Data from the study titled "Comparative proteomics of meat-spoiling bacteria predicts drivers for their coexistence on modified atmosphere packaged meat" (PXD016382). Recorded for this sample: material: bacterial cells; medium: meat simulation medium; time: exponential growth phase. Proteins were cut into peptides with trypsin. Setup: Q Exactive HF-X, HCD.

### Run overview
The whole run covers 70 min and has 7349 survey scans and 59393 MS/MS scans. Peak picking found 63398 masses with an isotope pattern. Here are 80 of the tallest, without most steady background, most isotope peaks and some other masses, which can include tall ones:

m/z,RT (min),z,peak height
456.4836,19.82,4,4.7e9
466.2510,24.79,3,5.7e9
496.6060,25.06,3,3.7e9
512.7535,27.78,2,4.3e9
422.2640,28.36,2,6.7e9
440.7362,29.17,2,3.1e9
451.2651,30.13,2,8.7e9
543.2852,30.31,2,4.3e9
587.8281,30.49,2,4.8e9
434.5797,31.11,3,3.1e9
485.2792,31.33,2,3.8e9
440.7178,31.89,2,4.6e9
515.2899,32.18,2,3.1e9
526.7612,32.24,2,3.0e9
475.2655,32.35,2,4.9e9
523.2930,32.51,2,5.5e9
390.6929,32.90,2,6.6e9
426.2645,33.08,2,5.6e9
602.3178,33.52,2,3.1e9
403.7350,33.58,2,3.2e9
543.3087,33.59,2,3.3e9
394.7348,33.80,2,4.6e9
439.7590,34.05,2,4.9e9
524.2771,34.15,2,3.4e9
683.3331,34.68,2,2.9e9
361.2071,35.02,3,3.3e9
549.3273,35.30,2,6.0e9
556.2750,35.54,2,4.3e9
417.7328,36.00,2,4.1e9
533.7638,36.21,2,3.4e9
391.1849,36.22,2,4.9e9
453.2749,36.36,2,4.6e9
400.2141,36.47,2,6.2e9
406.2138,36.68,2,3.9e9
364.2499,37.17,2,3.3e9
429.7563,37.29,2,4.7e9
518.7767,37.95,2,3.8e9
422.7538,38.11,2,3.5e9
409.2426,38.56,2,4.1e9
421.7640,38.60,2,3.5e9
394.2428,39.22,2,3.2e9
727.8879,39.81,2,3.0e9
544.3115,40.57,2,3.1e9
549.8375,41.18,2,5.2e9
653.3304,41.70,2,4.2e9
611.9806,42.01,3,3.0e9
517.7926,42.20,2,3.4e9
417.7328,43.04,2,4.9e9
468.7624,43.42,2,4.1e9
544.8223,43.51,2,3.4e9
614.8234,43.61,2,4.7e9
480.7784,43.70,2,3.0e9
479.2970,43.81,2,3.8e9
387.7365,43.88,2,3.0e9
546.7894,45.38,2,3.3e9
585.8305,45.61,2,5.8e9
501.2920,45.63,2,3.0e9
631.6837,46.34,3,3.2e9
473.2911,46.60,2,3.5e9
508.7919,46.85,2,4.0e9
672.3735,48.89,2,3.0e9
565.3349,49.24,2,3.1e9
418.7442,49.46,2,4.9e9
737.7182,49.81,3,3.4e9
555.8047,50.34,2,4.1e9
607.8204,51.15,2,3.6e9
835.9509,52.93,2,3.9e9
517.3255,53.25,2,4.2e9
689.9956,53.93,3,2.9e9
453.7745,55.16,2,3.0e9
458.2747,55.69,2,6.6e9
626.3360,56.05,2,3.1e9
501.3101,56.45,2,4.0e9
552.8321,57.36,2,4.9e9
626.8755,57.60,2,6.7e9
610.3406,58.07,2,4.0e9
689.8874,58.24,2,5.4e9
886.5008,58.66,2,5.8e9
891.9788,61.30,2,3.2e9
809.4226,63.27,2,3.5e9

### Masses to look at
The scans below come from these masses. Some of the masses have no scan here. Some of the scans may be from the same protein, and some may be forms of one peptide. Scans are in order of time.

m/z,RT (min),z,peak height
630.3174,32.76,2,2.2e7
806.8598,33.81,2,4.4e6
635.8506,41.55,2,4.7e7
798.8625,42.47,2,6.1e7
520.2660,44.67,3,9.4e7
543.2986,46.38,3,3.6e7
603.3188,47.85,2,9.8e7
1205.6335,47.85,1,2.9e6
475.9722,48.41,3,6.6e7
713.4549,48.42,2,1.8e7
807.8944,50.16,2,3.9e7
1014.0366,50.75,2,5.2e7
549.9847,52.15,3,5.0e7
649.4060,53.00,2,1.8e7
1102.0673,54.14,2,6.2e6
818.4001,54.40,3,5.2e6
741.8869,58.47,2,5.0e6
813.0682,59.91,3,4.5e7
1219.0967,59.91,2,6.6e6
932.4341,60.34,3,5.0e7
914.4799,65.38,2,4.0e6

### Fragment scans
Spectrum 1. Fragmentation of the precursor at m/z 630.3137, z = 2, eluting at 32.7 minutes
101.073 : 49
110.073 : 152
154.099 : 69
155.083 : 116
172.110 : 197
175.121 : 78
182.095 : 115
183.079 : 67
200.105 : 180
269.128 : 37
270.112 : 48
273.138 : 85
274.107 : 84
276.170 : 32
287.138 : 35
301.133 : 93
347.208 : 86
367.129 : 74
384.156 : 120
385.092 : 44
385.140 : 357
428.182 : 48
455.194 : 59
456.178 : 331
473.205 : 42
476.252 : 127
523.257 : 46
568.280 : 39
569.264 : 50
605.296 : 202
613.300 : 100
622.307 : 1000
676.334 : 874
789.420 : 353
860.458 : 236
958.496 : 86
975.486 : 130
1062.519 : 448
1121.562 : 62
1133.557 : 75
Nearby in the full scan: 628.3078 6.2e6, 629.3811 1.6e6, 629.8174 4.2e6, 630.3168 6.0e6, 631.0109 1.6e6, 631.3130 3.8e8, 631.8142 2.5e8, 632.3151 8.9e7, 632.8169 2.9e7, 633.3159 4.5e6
Proposed sequence: HYQNINWQR at M+1 (prob. 0.30)
From: Proline--tRNA ligase (proS, A0ABN1PZN9), if the peptide is right
Explained peaks:
y1	175.121
y7	958.496
y8	1121.562
b2	301.133
a2	273.138
immonium H	110.073

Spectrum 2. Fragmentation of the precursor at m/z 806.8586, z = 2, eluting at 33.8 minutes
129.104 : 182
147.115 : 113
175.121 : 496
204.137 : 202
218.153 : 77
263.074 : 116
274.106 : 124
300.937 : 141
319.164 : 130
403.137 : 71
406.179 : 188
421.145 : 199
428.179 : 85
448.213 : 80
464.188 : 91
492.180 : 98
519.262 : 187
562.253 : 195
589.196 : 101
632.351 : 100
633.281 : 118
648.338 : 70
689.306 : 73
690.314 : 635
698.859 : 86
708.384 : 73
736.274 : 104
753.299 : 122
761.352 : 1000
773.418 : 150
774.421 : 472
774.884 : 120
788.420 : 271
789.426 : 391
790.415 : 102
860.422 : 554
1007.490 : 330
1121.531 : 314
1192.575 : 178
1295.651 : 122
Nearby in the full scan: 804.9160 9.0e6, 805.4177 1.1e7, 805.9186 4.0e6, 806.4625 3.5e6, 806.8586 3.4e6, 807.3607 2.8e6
Proposed sequence: AADM[+31.9898]ANFVAGANEDGK (prob. 0.90)
From: Proline--tRNA ligase (proS, A0ABN1PZN9)
Explained peaks:
y1	147.115
y2	204.137
y3	319.164
y4	448.213
y5	562.253
y7	690.314
y8	761.352
y9	860.422
y10	1007.490
y11	1121.531
y12	1192.575
b4	421.145
b5	492.180
b7	753.299
y1-H2O	129.104
b4-H2O	403.137
b6-NH3	589.196
b7-NH3	736.274
a5	464.188

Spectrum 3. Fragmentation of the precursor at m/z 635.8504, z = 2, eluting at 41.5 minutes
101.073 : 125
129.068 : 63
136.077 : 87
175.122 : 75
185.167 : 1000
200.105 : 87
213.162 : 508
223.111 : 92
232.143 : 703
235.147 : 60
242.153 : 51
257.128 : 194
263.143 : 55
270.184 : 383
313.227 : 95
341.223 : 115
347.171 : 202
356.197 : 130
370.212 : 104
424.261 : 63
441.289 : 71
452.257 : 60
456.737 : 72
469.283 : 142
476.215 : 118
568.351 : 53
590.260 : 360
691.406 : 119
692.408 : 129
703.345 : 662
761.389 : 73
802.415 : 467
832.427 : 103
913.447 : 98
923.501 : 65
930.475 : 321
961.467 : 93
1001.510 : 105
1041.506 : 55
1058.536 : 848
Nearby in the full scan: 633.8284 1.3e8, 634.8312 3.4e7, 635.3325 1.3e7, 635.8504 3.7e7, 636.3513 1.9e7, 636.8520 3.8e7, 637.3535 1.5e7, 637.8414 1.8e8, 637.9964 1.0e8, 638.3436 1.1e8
Proposed sequence: VLGAQVLNEN[+0.9840]GR (prob. 0.99)
From: Proline--tRNA ligase (proS, A0ABN1PZN9)
Explained peaks:
y1	175.122
y2	232.143
y3	347.171
y4	476.215
y5	590.260
y6	703.345
y7	802.415
y8	930.475
y9	1001.510
y10	1058.536
b2	213.162
b3	270.184
b4	341.223
b5	469.283
b6	568.351
y8-NH3	913.447
y8-H2O++	456.737
y10-NH3	1041.506
b5-NH3	452.257
a2	185.167
a4	313.227
a5	441.289
int(GA)	129.068
int(AQ)	200.105
int(LGA)	242.153
int(GAQ)	257.128
int(GAQV)	356.197
int(LGAQ)	370.212
immonium Q	101.073

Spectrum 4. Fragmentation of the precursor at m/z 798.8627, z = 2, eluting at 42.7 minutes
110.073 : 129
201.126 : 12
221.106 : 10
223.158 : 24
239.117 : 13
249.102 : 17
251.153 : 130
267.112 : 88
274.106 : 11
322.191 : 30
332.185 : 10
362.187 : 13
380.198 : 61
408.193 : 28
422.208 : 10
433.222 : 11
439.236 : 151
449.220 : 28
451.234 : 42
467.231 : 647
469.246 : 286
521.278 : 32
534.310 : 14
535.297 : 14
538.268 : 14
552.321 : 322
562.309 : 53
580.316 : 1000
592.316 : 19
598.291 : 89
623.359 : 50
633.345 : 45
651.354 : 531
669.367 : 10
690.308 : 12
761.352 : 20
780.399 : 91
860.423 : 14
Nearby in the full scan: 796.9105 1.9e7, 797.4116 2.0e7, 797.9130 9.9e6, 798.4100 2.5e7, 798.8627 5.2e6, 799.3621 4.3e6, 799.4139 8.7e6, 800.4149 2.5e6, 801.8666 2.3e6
Against scan 2, this peptide measures about 15.99 Da lighter. The peaks in common include that scan's y7, y8 and y9.
Proposed sequence: AADM[+15.9949]ANFVAGANEDGK (prob. 0.60)
From: Proline--tRNA ligase (proS, A0ABN1PZN9), if the peptide is right
Explained peaks:
y7	690.308
y8	761.352
y9	860.423

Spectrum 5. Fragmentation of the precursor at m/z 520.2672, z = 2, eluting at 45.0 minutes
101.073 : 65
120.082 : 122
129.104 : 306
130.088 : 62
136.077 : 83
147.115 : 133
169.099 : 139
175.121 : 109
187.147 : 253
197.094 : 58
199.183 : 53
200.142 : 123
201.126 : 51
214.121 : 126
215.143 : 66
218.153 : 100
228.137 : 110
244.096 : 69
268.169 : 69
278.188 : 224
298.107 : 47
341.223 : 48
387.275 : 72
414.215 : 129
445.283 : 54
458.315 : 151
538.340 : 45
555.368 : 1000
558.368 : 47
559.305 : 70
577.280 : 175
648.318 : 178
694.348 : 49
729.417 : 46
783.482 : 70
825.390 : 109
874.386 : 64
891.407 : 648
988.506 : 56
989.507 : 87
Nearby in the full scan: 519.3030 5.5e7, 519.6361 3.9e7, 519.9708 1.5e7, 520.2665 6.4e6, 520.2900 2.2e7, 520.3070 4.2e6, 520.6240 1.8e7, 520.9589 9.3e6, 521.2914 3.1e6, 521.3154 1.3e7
Proposed sequence: TIMFVADDK (prob. 0.50)
From: Proline--tRNA ligase (proS, A0ABN1PZN9), if the peptide is right
Explained peaks:
y1	147.115
y6	694.348
y7	825.390
b2	215.143
y1-NH3	130.088
a2	187.147
immonium F	120.082

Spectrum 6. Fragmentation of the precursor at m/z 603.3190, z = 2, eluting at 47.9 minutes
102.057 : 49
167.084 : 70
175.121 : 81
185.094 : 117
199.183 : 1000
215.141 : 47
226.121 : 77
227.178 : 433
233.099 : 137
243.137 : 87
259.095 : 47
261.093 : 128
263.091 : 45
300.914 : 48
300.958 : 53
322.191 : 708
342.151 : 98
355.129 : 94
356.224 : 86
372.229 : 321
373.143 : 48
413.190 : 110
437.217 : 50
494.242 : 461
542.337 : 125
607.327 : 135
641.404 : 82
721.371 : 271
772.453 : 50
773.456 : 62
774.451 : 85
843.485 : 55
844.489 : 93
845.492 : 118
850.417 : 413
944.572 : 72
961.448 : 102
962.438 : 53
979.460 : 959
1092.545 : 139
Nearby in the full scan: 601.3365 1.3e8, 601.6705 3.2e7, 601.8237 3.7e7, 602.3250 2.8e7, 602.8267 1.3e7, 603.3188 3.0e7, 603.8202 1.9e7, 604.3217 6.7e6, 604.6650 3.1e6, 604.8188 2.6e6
Proposed sequence: LLEENIGDFR (prob. 0.99)
From: Proline--tRNA ligase (proS, A0ABN1PZN9)
Explained peaks:
y1	175.121
y2	322.191
y3	437.217
y4	494.242
y5	607.327
y6	721.371
y7	850.417
y8	979.460
y9	1092.545
b2	227.178
b3	356.224
y8-H2O	961.448
y8-NH3	962.438
a2	199.183
int(LE-CO)	215.141
int(LE)	243.137
int(EE)	259.095
int(EEN-H2O)	355.129
int(EEN)	373.143
immonium E	102.057
Likely co-fragmented peptide: EMVAMVGLPQK/2 at m/z 601.82, with b2 261.093, y3 372.229, y5 542.337, y6 641.404, y7 772.453, y8 843.485

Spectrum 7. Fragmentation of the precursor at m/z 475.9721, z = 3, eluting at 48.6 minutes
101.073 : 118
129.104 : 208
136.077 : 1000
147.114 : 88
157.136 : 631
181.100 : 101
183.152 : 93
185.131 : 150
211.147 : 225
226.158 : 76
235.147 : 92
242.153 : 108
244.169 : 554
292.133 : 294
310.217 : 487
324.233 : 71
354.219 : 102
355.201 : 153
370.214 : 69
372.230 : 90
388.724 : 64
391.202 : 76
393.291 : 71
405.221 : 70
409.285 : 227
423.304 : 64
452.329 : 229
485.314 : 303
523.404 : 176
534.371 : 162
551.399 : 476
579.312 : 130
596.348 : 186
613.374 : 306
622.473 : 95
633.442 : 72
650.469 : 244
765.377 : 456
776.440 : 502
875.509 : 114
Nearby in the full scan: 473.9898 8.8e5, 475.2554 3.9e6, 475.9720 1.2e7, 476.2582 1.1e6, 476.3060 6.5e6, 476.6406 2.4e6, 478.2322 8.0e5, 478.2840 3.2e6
Proposed sequence: KLPLVVYQIQPK (prob. 0.99)
From: Proline--tRNA ligase (proS, A0ABN1PZN9)
Explained peaks:
y1	147.114
y2	244.169
y3	372.230
y4	485.314
y5	613.374
y6	776.440
y6++	388.724
y7	875.509
b4	452.329
b5	551.399
b6	650.469
y1-H2O	129.104
y2-H2O	226.158
y3-H2O	354.219
y3-NH3	355.201
y5-NH3	596.348
b5-NH3	534.371
b6-NH3	633.442
a5	523.404
a6	622.473
int(LP-CO)	183.152
int(LP)	211.147
int(QI)	242.153
int(YQ)	292.133
int(PLV)	310.217
int(LPL)	324.233
int(QIQ)	370.214
int(VYQ)	391.202
int(YQI)	405.221
int(PLVV)	409.285
int(LPLV)	423.304
immonium Q	101.073
immonium Y	136.077

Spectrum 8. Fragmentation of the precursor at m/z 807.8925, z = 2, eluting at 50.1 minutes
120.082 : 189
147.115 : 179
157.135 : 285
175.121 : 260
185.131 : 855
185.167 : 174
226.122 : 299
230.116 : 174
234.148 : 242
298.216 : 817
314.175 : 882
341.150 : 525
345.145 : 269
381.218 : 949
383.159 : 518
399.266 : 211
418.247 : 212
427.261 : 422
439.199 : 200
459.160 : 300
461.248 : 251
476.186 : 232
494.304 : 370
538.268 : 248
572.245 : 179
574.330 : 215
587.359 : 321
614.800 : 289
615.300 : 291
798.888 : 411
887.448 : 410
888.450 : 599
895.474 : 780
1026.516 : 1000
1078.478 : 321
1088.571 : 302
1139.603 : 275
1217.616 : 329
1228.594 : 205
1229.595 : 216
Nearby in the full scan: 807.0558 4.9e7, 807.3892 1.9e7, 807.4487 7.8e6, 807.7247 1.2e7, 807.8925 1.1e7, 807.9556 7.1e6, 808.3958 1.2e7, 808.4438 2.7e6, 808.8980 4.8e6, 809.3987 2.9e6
Proposed sequence: QTDMIMGSYGIGVSR (prob. 0.99)
From: Proline--tRNA ligase (proS, A0ABN1PZN9)
Explained peaks:
y1	175.121
y4	418.247
y9	895.474
y10	1026.516
y11	1139.603
b2	230.116
b3	345.145
b4	476.186
b4-NH3	459.160
b5-NH3	572.245
precursor-H2O++	798.888
Likely co-fragmented peptide: ALLVESEDAVAQQIK/2 at m/z 807.45, with y1 147.115, b2 185.131, b3 298.216, y5 587.359, y10 1088.571, y11 1217.616

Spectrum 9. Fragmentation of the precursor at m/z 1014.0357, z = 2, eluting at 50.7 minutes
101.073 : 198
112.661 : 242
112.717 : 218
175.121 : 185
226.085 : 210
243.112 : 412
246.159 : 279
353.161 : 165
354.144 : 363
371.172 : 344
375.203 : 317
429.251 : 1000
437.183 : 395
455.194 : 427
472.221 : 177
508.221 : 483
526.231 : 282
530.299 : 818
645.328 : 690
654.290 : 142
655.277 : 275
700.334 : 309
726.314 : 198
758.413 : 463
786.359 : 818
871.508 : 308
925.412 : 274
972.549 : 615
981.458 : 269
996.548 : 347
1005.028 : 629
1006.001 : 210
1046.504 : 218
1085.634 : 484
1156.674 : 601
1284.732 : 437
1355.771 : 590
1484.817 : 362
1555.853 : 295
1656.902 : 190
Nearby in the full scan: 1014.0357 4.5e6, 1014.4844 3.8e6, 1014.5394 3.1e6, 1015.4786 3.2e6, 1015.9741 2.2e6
Proposed sequence: QNQTAEAQALTLIDTPNAK (prob. 0.99)
From: Proline--tRNA ligase (proS, A0ABN1PZN9)
Explained peaks:
y4	429.251
y5	530.299
y6	645.328
y7	758.413
y8	871.508
y9	972.549
y10	1085.634
y11	1156.674
y12	1284.732
y13	1355.771
y14	1484.817
y15	1555.853
y16	1656.902
b2	243.112
b3	371.172
b4	472.221
b2-NH3	226.085
b3-H2O	353.161
b3-NH3	354.144
b4-NH3	455.194
b5-NH3	526.231
b6-H2O	654.290
b6-NH3	655.277
b7-NH3	726.314
b9-NH3	925.412
a1	101.073
precursor-H2O++	1005.028

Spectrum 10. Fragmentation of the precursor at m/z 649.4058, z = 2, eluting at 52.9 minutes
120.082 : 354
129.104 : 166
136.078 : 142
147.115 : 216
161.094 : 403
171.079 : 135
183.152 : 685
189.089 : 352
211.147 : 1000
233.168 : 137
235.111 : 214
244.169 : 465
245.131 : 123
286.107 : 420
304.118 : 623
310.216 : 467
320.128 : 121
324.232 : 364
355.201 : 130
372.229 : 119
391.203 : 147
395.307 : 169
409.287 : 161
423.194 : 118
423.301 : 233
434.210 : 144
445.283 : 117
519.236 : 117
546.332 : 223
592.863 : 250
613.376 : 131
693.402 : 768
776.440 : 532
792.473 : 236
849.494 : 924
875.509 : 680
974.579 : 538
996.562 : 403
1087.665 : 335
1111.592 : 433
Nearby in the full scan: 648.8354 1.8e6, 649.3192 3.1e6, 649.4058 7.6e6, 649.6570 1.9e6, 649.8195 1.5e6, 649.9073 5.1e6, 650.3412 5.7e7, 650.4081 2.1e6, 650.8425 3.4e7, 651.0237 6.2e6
Against scan 7, the neutral mass is about 128.10 Da lighter. Recurring here: scan 7's y1, y2, y3, y5, y6 and y7. Moved by the same mass: that scan's b4 to 324.232 (b3 here), b5 to 423.301 (b4 here).
Proposed sequence: LPLVVYQIQPK (prob. 0.99)
From: Proline--tRNA ligase (proS, A0ABN1PZN9)
Explained peaks:
y1	147.115
y2	244.169
y3	372.229
y5	613.376
y6	776.440
y7	875.509
y8	974.579
y9	1087.665
y10++	592.863
b2	211.147
b3	324.232
b4	423.301
y1-H2O	129.104
y3-NH3	355.201
a2	183.152
a4	395.307
int(PLV)	310.216
int(VYQ)	391.203
int(PLVV)	409.287
immonium Y	136.078
Likely co-fragmented peptide: TSDFGVFTNAIK/2 at m/z 650.35, with b2 189.089, b3 304.118, y4 445.283, y5 546.332, y6 693.402, y7 792.473, y8 849.494, y9 996.562, y10 1111.592

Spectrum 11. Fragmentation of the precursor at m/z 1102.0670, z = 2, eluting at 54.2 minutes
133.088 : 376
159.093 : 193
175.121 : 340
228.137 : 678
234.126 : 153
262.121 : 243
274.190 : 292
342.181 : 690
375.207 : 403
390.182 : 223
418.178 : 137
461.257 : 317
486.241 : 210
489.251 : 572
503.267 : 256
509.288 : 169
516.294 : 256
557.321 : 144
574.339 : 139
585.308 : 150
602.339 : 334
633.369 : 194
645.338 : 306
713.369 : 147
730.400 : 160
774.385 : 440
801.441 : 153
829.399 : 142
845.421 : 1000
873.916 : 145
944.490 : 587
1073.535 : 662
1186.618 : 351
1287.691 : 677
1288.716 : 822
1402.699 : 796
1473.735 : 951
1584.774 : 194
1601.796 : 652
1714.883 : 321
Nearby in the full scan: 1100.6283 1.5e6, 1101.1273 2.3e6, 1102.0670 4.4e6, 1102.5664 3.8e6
Proposed sequence: VQNFLQADTLEVAEENQVR (prob. 0.99)
From: Proline--tRNA ligase (proS, A0ABN1PZN9)
Explained peaks:
y1	175.121
y2	274.190
y4	516.294
y5	645.338
y6	774.385
y7	845.421
y8	944.490
y9	1073.535
y10	1186.618
y12	1402.699
y13	1473.735
y14	1601.796
y15	1714.883
b2	228.137
b3	342.181
b4	489.251
b5	602.339
b6	730.400
b7	801.441
y14-NH3	1584.774
b5-NH3	585.308
b6-NH3	713.369
a4	461.257
a5	574.339
int(NF-CO)	234.126
int(NF)	262.121
int(NFL)	375.207
int(QNF)	390.182
int(QNFL)	503.267

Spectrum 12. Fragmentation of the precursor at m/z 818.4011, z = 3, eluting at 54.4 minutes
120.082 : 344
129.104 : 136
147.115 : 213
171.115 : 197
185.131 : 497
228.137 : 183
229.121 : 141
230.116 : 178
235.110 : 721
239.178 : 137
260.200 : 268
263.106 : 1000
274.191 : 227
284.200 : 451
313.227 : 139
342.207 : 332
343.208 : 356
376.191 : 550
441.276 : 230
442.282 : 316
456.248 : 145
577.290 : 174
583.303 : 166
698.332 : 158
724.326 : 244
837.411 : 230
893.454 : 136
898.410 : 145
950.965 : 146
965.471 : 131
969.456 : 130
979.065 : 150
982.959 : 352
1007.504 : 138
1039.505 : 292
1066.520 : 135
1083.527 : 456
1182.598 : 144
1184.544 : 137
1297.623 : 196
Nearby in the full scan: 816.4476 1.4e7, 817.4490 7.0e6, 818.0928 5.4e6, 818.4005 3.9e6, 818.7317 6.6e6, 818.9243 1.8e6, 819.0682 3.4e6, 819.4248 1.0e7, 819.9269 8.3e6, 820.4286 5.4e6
Proposed sequence: DFILGPTHEETFTQLM[+15.9949]SDDIK (prob. 0.99)
From: Proline--tRNA ligase (proS, A0ABN1PZN9)
Explained peaks:
y1	147.115
y2	260.200
y5	577.290
y6	724.326
y7	837.411
y8	965.471
y9	1066.520
y17++	982.959
y18++	1039.505
b2	263.106
b3	376.191
y1-H2O	129.104
y11-NH3	1297.623
y17-CH4SO++	950.965
y18-CH4SO++	1007.504
a2	235.110
int(LG)	171.115
int(DI)	229.121
int(TQ)	230.116
int(ILG)	284.200
immonium F	120.082

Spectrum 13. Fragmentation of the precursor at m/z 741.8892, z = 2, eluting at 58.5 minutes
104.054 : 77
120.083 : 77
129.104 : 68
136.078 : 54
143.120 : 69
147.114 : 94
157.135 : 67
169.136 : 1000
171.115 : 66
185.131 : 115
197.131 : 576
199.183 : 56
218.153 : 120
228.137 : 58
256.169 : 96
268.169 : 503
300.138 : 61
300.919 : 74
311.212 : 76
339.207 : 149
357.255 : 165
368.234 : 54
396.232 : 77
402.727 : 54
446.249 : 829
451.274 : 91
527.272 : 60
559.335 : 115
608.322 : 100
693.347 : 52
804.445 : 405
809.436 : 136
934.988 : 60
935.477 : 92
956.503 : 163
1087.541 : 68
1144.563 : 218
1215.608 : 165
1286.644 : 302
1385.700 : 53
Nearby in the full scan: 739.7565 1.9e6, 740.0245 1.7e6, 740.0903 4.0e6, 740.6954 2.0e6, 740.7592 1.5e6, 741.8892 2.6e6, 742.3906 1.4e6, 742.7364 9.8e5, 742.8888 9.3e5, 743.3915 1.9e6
Proposed sequence: PVAAGMFSYLPMAK (prob. 0.99)
From: Proline--tRNA ligase (proS, A0ABN1PZN9)
Explained peaks:
y1	147.114
y2	218.153
y4	446.249
y5	559.335
y7	809.436
y8	956.503
y9	1087.541
y10	1144.563
y11	1215.608
y12	1286.644
y13	1385.700
b2	197.131
b3	268.169
b4	339.207
b5	396.232
b6	527.272
y1-H2O	129.104
a2	169.136
a4	311.212
a5	368.234
int(VA-CO)	143.120
int(VA)	171.115
immonium M	104.054
immonium F	120.083
immonium Y	136.078

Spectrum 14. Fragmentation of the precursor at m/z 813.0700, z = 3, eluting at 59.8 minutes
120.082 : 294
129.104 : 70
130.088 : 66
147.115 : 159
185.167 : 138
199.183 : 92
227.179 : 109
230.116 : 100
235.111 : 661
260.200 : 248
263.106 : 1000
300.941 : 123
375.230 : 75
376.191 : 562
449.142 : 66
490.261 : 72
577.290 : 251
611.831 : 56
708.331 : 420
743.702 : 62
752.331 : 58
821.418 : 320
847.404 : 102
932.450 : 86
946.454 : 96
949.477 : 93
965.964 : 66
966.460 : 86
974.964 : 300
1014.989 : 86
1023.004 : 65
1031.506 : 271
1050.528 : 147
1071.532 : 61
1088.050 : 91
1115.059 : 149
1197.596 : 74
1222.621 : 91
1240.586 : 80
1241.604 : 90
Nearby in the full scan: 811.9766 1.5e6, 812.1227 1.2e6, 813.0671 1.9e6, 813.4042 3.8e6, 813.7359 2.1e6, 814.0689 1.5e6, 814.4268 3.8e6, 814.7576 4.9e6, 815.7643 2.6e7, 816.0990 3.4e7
Relative to scan 12, this peptide measures about 15.99 Da lighter. The peaks in common include that scan's b2, b3, y1, y2 and y5. Moved by the same mass, divided by the ion's charge: that scan's y6 to 708.331, y7 to 821.418, y8 to 949.477, y9 to 1050.528, y17++ to 974.964.
Proposed sequence: DFILGPTHEETFTQLMSDDIK (prob. 0.99)
From: Proline--tRNA ligase (proS, A0ABN1PZN9)
Explained peaks:
y1	147.115
y2	260.200
y3	375.230
y4	490.261
y5	577.290
y6	708.331
y7	821.418
y8	949.477
y9	1050.528
y10	1197.596
y14++	847.404
y16++	946.454
y17++	974.964
y18++	1031.506
y19++	1088.050
b2	263.106
b3	376.191
y1-H2O	129.104
y1-NH3	130.088
y8-NH3	932.450
b17-NH3++	965.964
a2	235.111
int(IL-CO)	199.183
int(IL)	227.179
int(TQ)	230.116
int(MSDD)	449.142
immonium F	120.082
b17-NH3++ 13C	966.460

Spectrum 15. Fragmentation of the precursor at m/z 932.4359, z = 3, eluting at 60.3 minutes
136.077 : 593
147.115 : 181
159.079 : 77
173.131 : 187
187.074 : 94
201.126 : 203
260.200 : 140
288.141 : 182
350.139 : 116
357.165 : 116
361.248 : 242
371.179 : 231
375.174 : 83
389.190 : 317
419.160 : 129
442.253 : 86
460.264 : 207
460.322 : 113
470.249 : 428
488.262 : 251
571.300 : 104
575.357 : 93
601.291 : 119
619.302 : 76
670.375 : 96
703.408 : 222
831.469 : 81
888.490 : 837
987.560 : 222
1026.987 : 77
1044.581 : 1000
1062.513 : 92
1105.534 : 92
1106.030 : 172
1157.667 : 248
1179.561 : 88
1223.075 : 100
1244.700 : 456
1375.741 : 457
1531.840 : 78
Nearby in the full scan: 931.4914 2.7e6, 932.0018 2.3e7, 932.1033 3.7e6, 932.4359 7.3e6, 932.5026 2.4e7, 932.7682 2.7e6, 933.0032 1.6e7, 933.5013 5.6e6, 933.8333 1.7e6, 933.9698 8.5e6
Proposed sequence: DAYSFSADQAGLDQAFHN[+0.9840]METAYIK at M+1 (prob. 0.55); DAYSFSADQ[+0.9840]AGLDQAFHNMETAYIK at M+1 (prob. 0.15); DAYSFSADQAGLDQ[+0.9840]AFHNMETAYIK at M+1 (prob. 0.15)
From: Proline--tRNA ligase (proS, A0ABN1PZN9), if the peptide is right
Explained peaks, assuming the first:
y1	147.115
y2	260.200
y18++	1026.987
y19++	1062.513
y20++	1106.030
y21++	1179.561
y22++	1223.075
b2	187.074
b3	350.139
b4-H2O	419.160
a2	159.079
immonium Y	136.077

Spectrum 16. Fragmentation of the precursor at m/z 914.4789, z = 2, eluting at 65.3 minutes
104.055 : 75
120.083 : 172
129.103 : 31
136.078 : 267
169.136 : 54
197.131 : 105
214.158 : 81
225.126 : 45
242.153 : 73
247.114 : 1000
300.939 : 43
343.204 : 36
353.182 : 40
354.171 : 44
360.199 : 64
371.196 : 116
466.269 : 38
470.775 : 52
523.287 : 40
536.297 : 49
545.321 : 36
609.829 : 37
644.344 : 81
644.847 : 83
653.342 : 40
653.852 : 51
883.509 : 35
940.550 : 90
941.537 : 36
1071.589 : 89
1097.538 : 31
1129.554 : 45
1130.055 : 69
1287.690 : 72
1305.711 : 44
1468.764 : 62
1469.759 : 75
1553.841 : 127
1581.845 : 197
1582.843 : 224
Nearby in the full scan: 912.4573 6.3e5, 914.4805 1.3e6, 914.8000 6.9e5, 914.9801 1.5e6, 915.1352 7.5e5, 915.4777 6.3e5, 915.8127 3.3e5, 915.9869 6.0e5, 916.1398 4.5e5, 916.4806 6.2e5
Proposed sequence: AGFIRPVAAGMFSYLPM (prob. 0.99)
From: Proline--tRNA ligase (proS, A0ABN1PZN9)
Explained peaks:
y2	247.114
y3	360.199
b5	545.321
b9	883.509
b10	940.550
b10++	470.775
b11	1071.589
b11++	536.297
b12++	609.829
b13	1305.711
b13++	653.342
b14	1468.764
b15	1581.845
b13-H2O	1287.690
b13-H2O++	644.344
b13-NH3++	644.847
a15	1553.841
int(PV-CO)	169.136
int(PV)	197.131
int(VAA)	242.153
immonium M	104.055
immonium F	120.083
immonium Y	136.078
b14 13C	1469.759
b15 13C	1582.843

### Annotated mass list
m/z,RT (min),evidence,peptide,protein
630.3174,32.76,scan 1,HYQNINWQR at M+1 (only a guess),"proS, if the peptide is right"
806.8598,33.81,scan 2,AADM[+31.9898]ANFVAGANEDGK,proS
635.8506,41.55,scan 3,VLGAQVLNEN[+0.9840]GR,proS
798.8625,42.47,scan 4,AADM[+15.9949]ANFVAGANEDGK (uncertain),"proS, if the peptide is right"
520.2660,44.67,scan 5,TIMFVADDK (uncertain),"proS, if the peptide is right"
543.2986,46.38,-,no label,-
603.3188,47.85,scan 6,LLEENIGDFR,proS
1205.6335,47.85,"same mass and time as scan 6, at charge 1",LLEENIGDFR,proS
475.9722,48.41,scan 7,KLPLVVYQIQPK,proS
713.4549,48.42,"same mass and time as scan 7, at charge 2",KLPLVVYQIQPK,proS
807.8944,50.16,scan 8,QTDMIMGSYGIGVSR,proS
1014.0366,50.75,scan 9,QNQTAEAQALTLIDTPNAK,proS
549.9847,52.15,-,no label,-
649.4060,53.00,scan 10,LPLVVYQIQPK,proS
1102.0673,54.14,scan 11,VQNFLQADTLEVAEENQVR,proS
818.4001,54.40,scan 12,DFILGPTHEETFTQLM[+15.9949]SDDIK,proS
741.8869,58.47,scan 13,PVAAGMFSYLPMAK,proS
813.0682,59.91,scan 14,DFILGPTHEETFTQLMSDDIK,proS
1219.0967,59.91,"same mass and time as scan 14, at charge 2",DFILGPTHEETFTQLMSDDIK,proS
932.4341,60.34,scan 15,DAYSFSADQAGLDQAFHN[+0.9840]METAYIK at M+1 (uncertain),"proS, if the peptide is right"
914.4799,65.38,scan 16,AGFIRPVAAGMFSYLPM,proS

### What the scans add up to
- Scans 2, 3, 6, 7, 8, 9, 10, 11, 12, 13, 14 and 16: 11 peptides of Proline--tRNA ligase (proS, A0ABN1PZN9). These scans cover residues 29-47, 103-123, 127-138, 243-261, 305-323, 350-365, 378-387 and 423-449 of its 571 residues. Scans 1, 4, 5 and 15 may belong here too.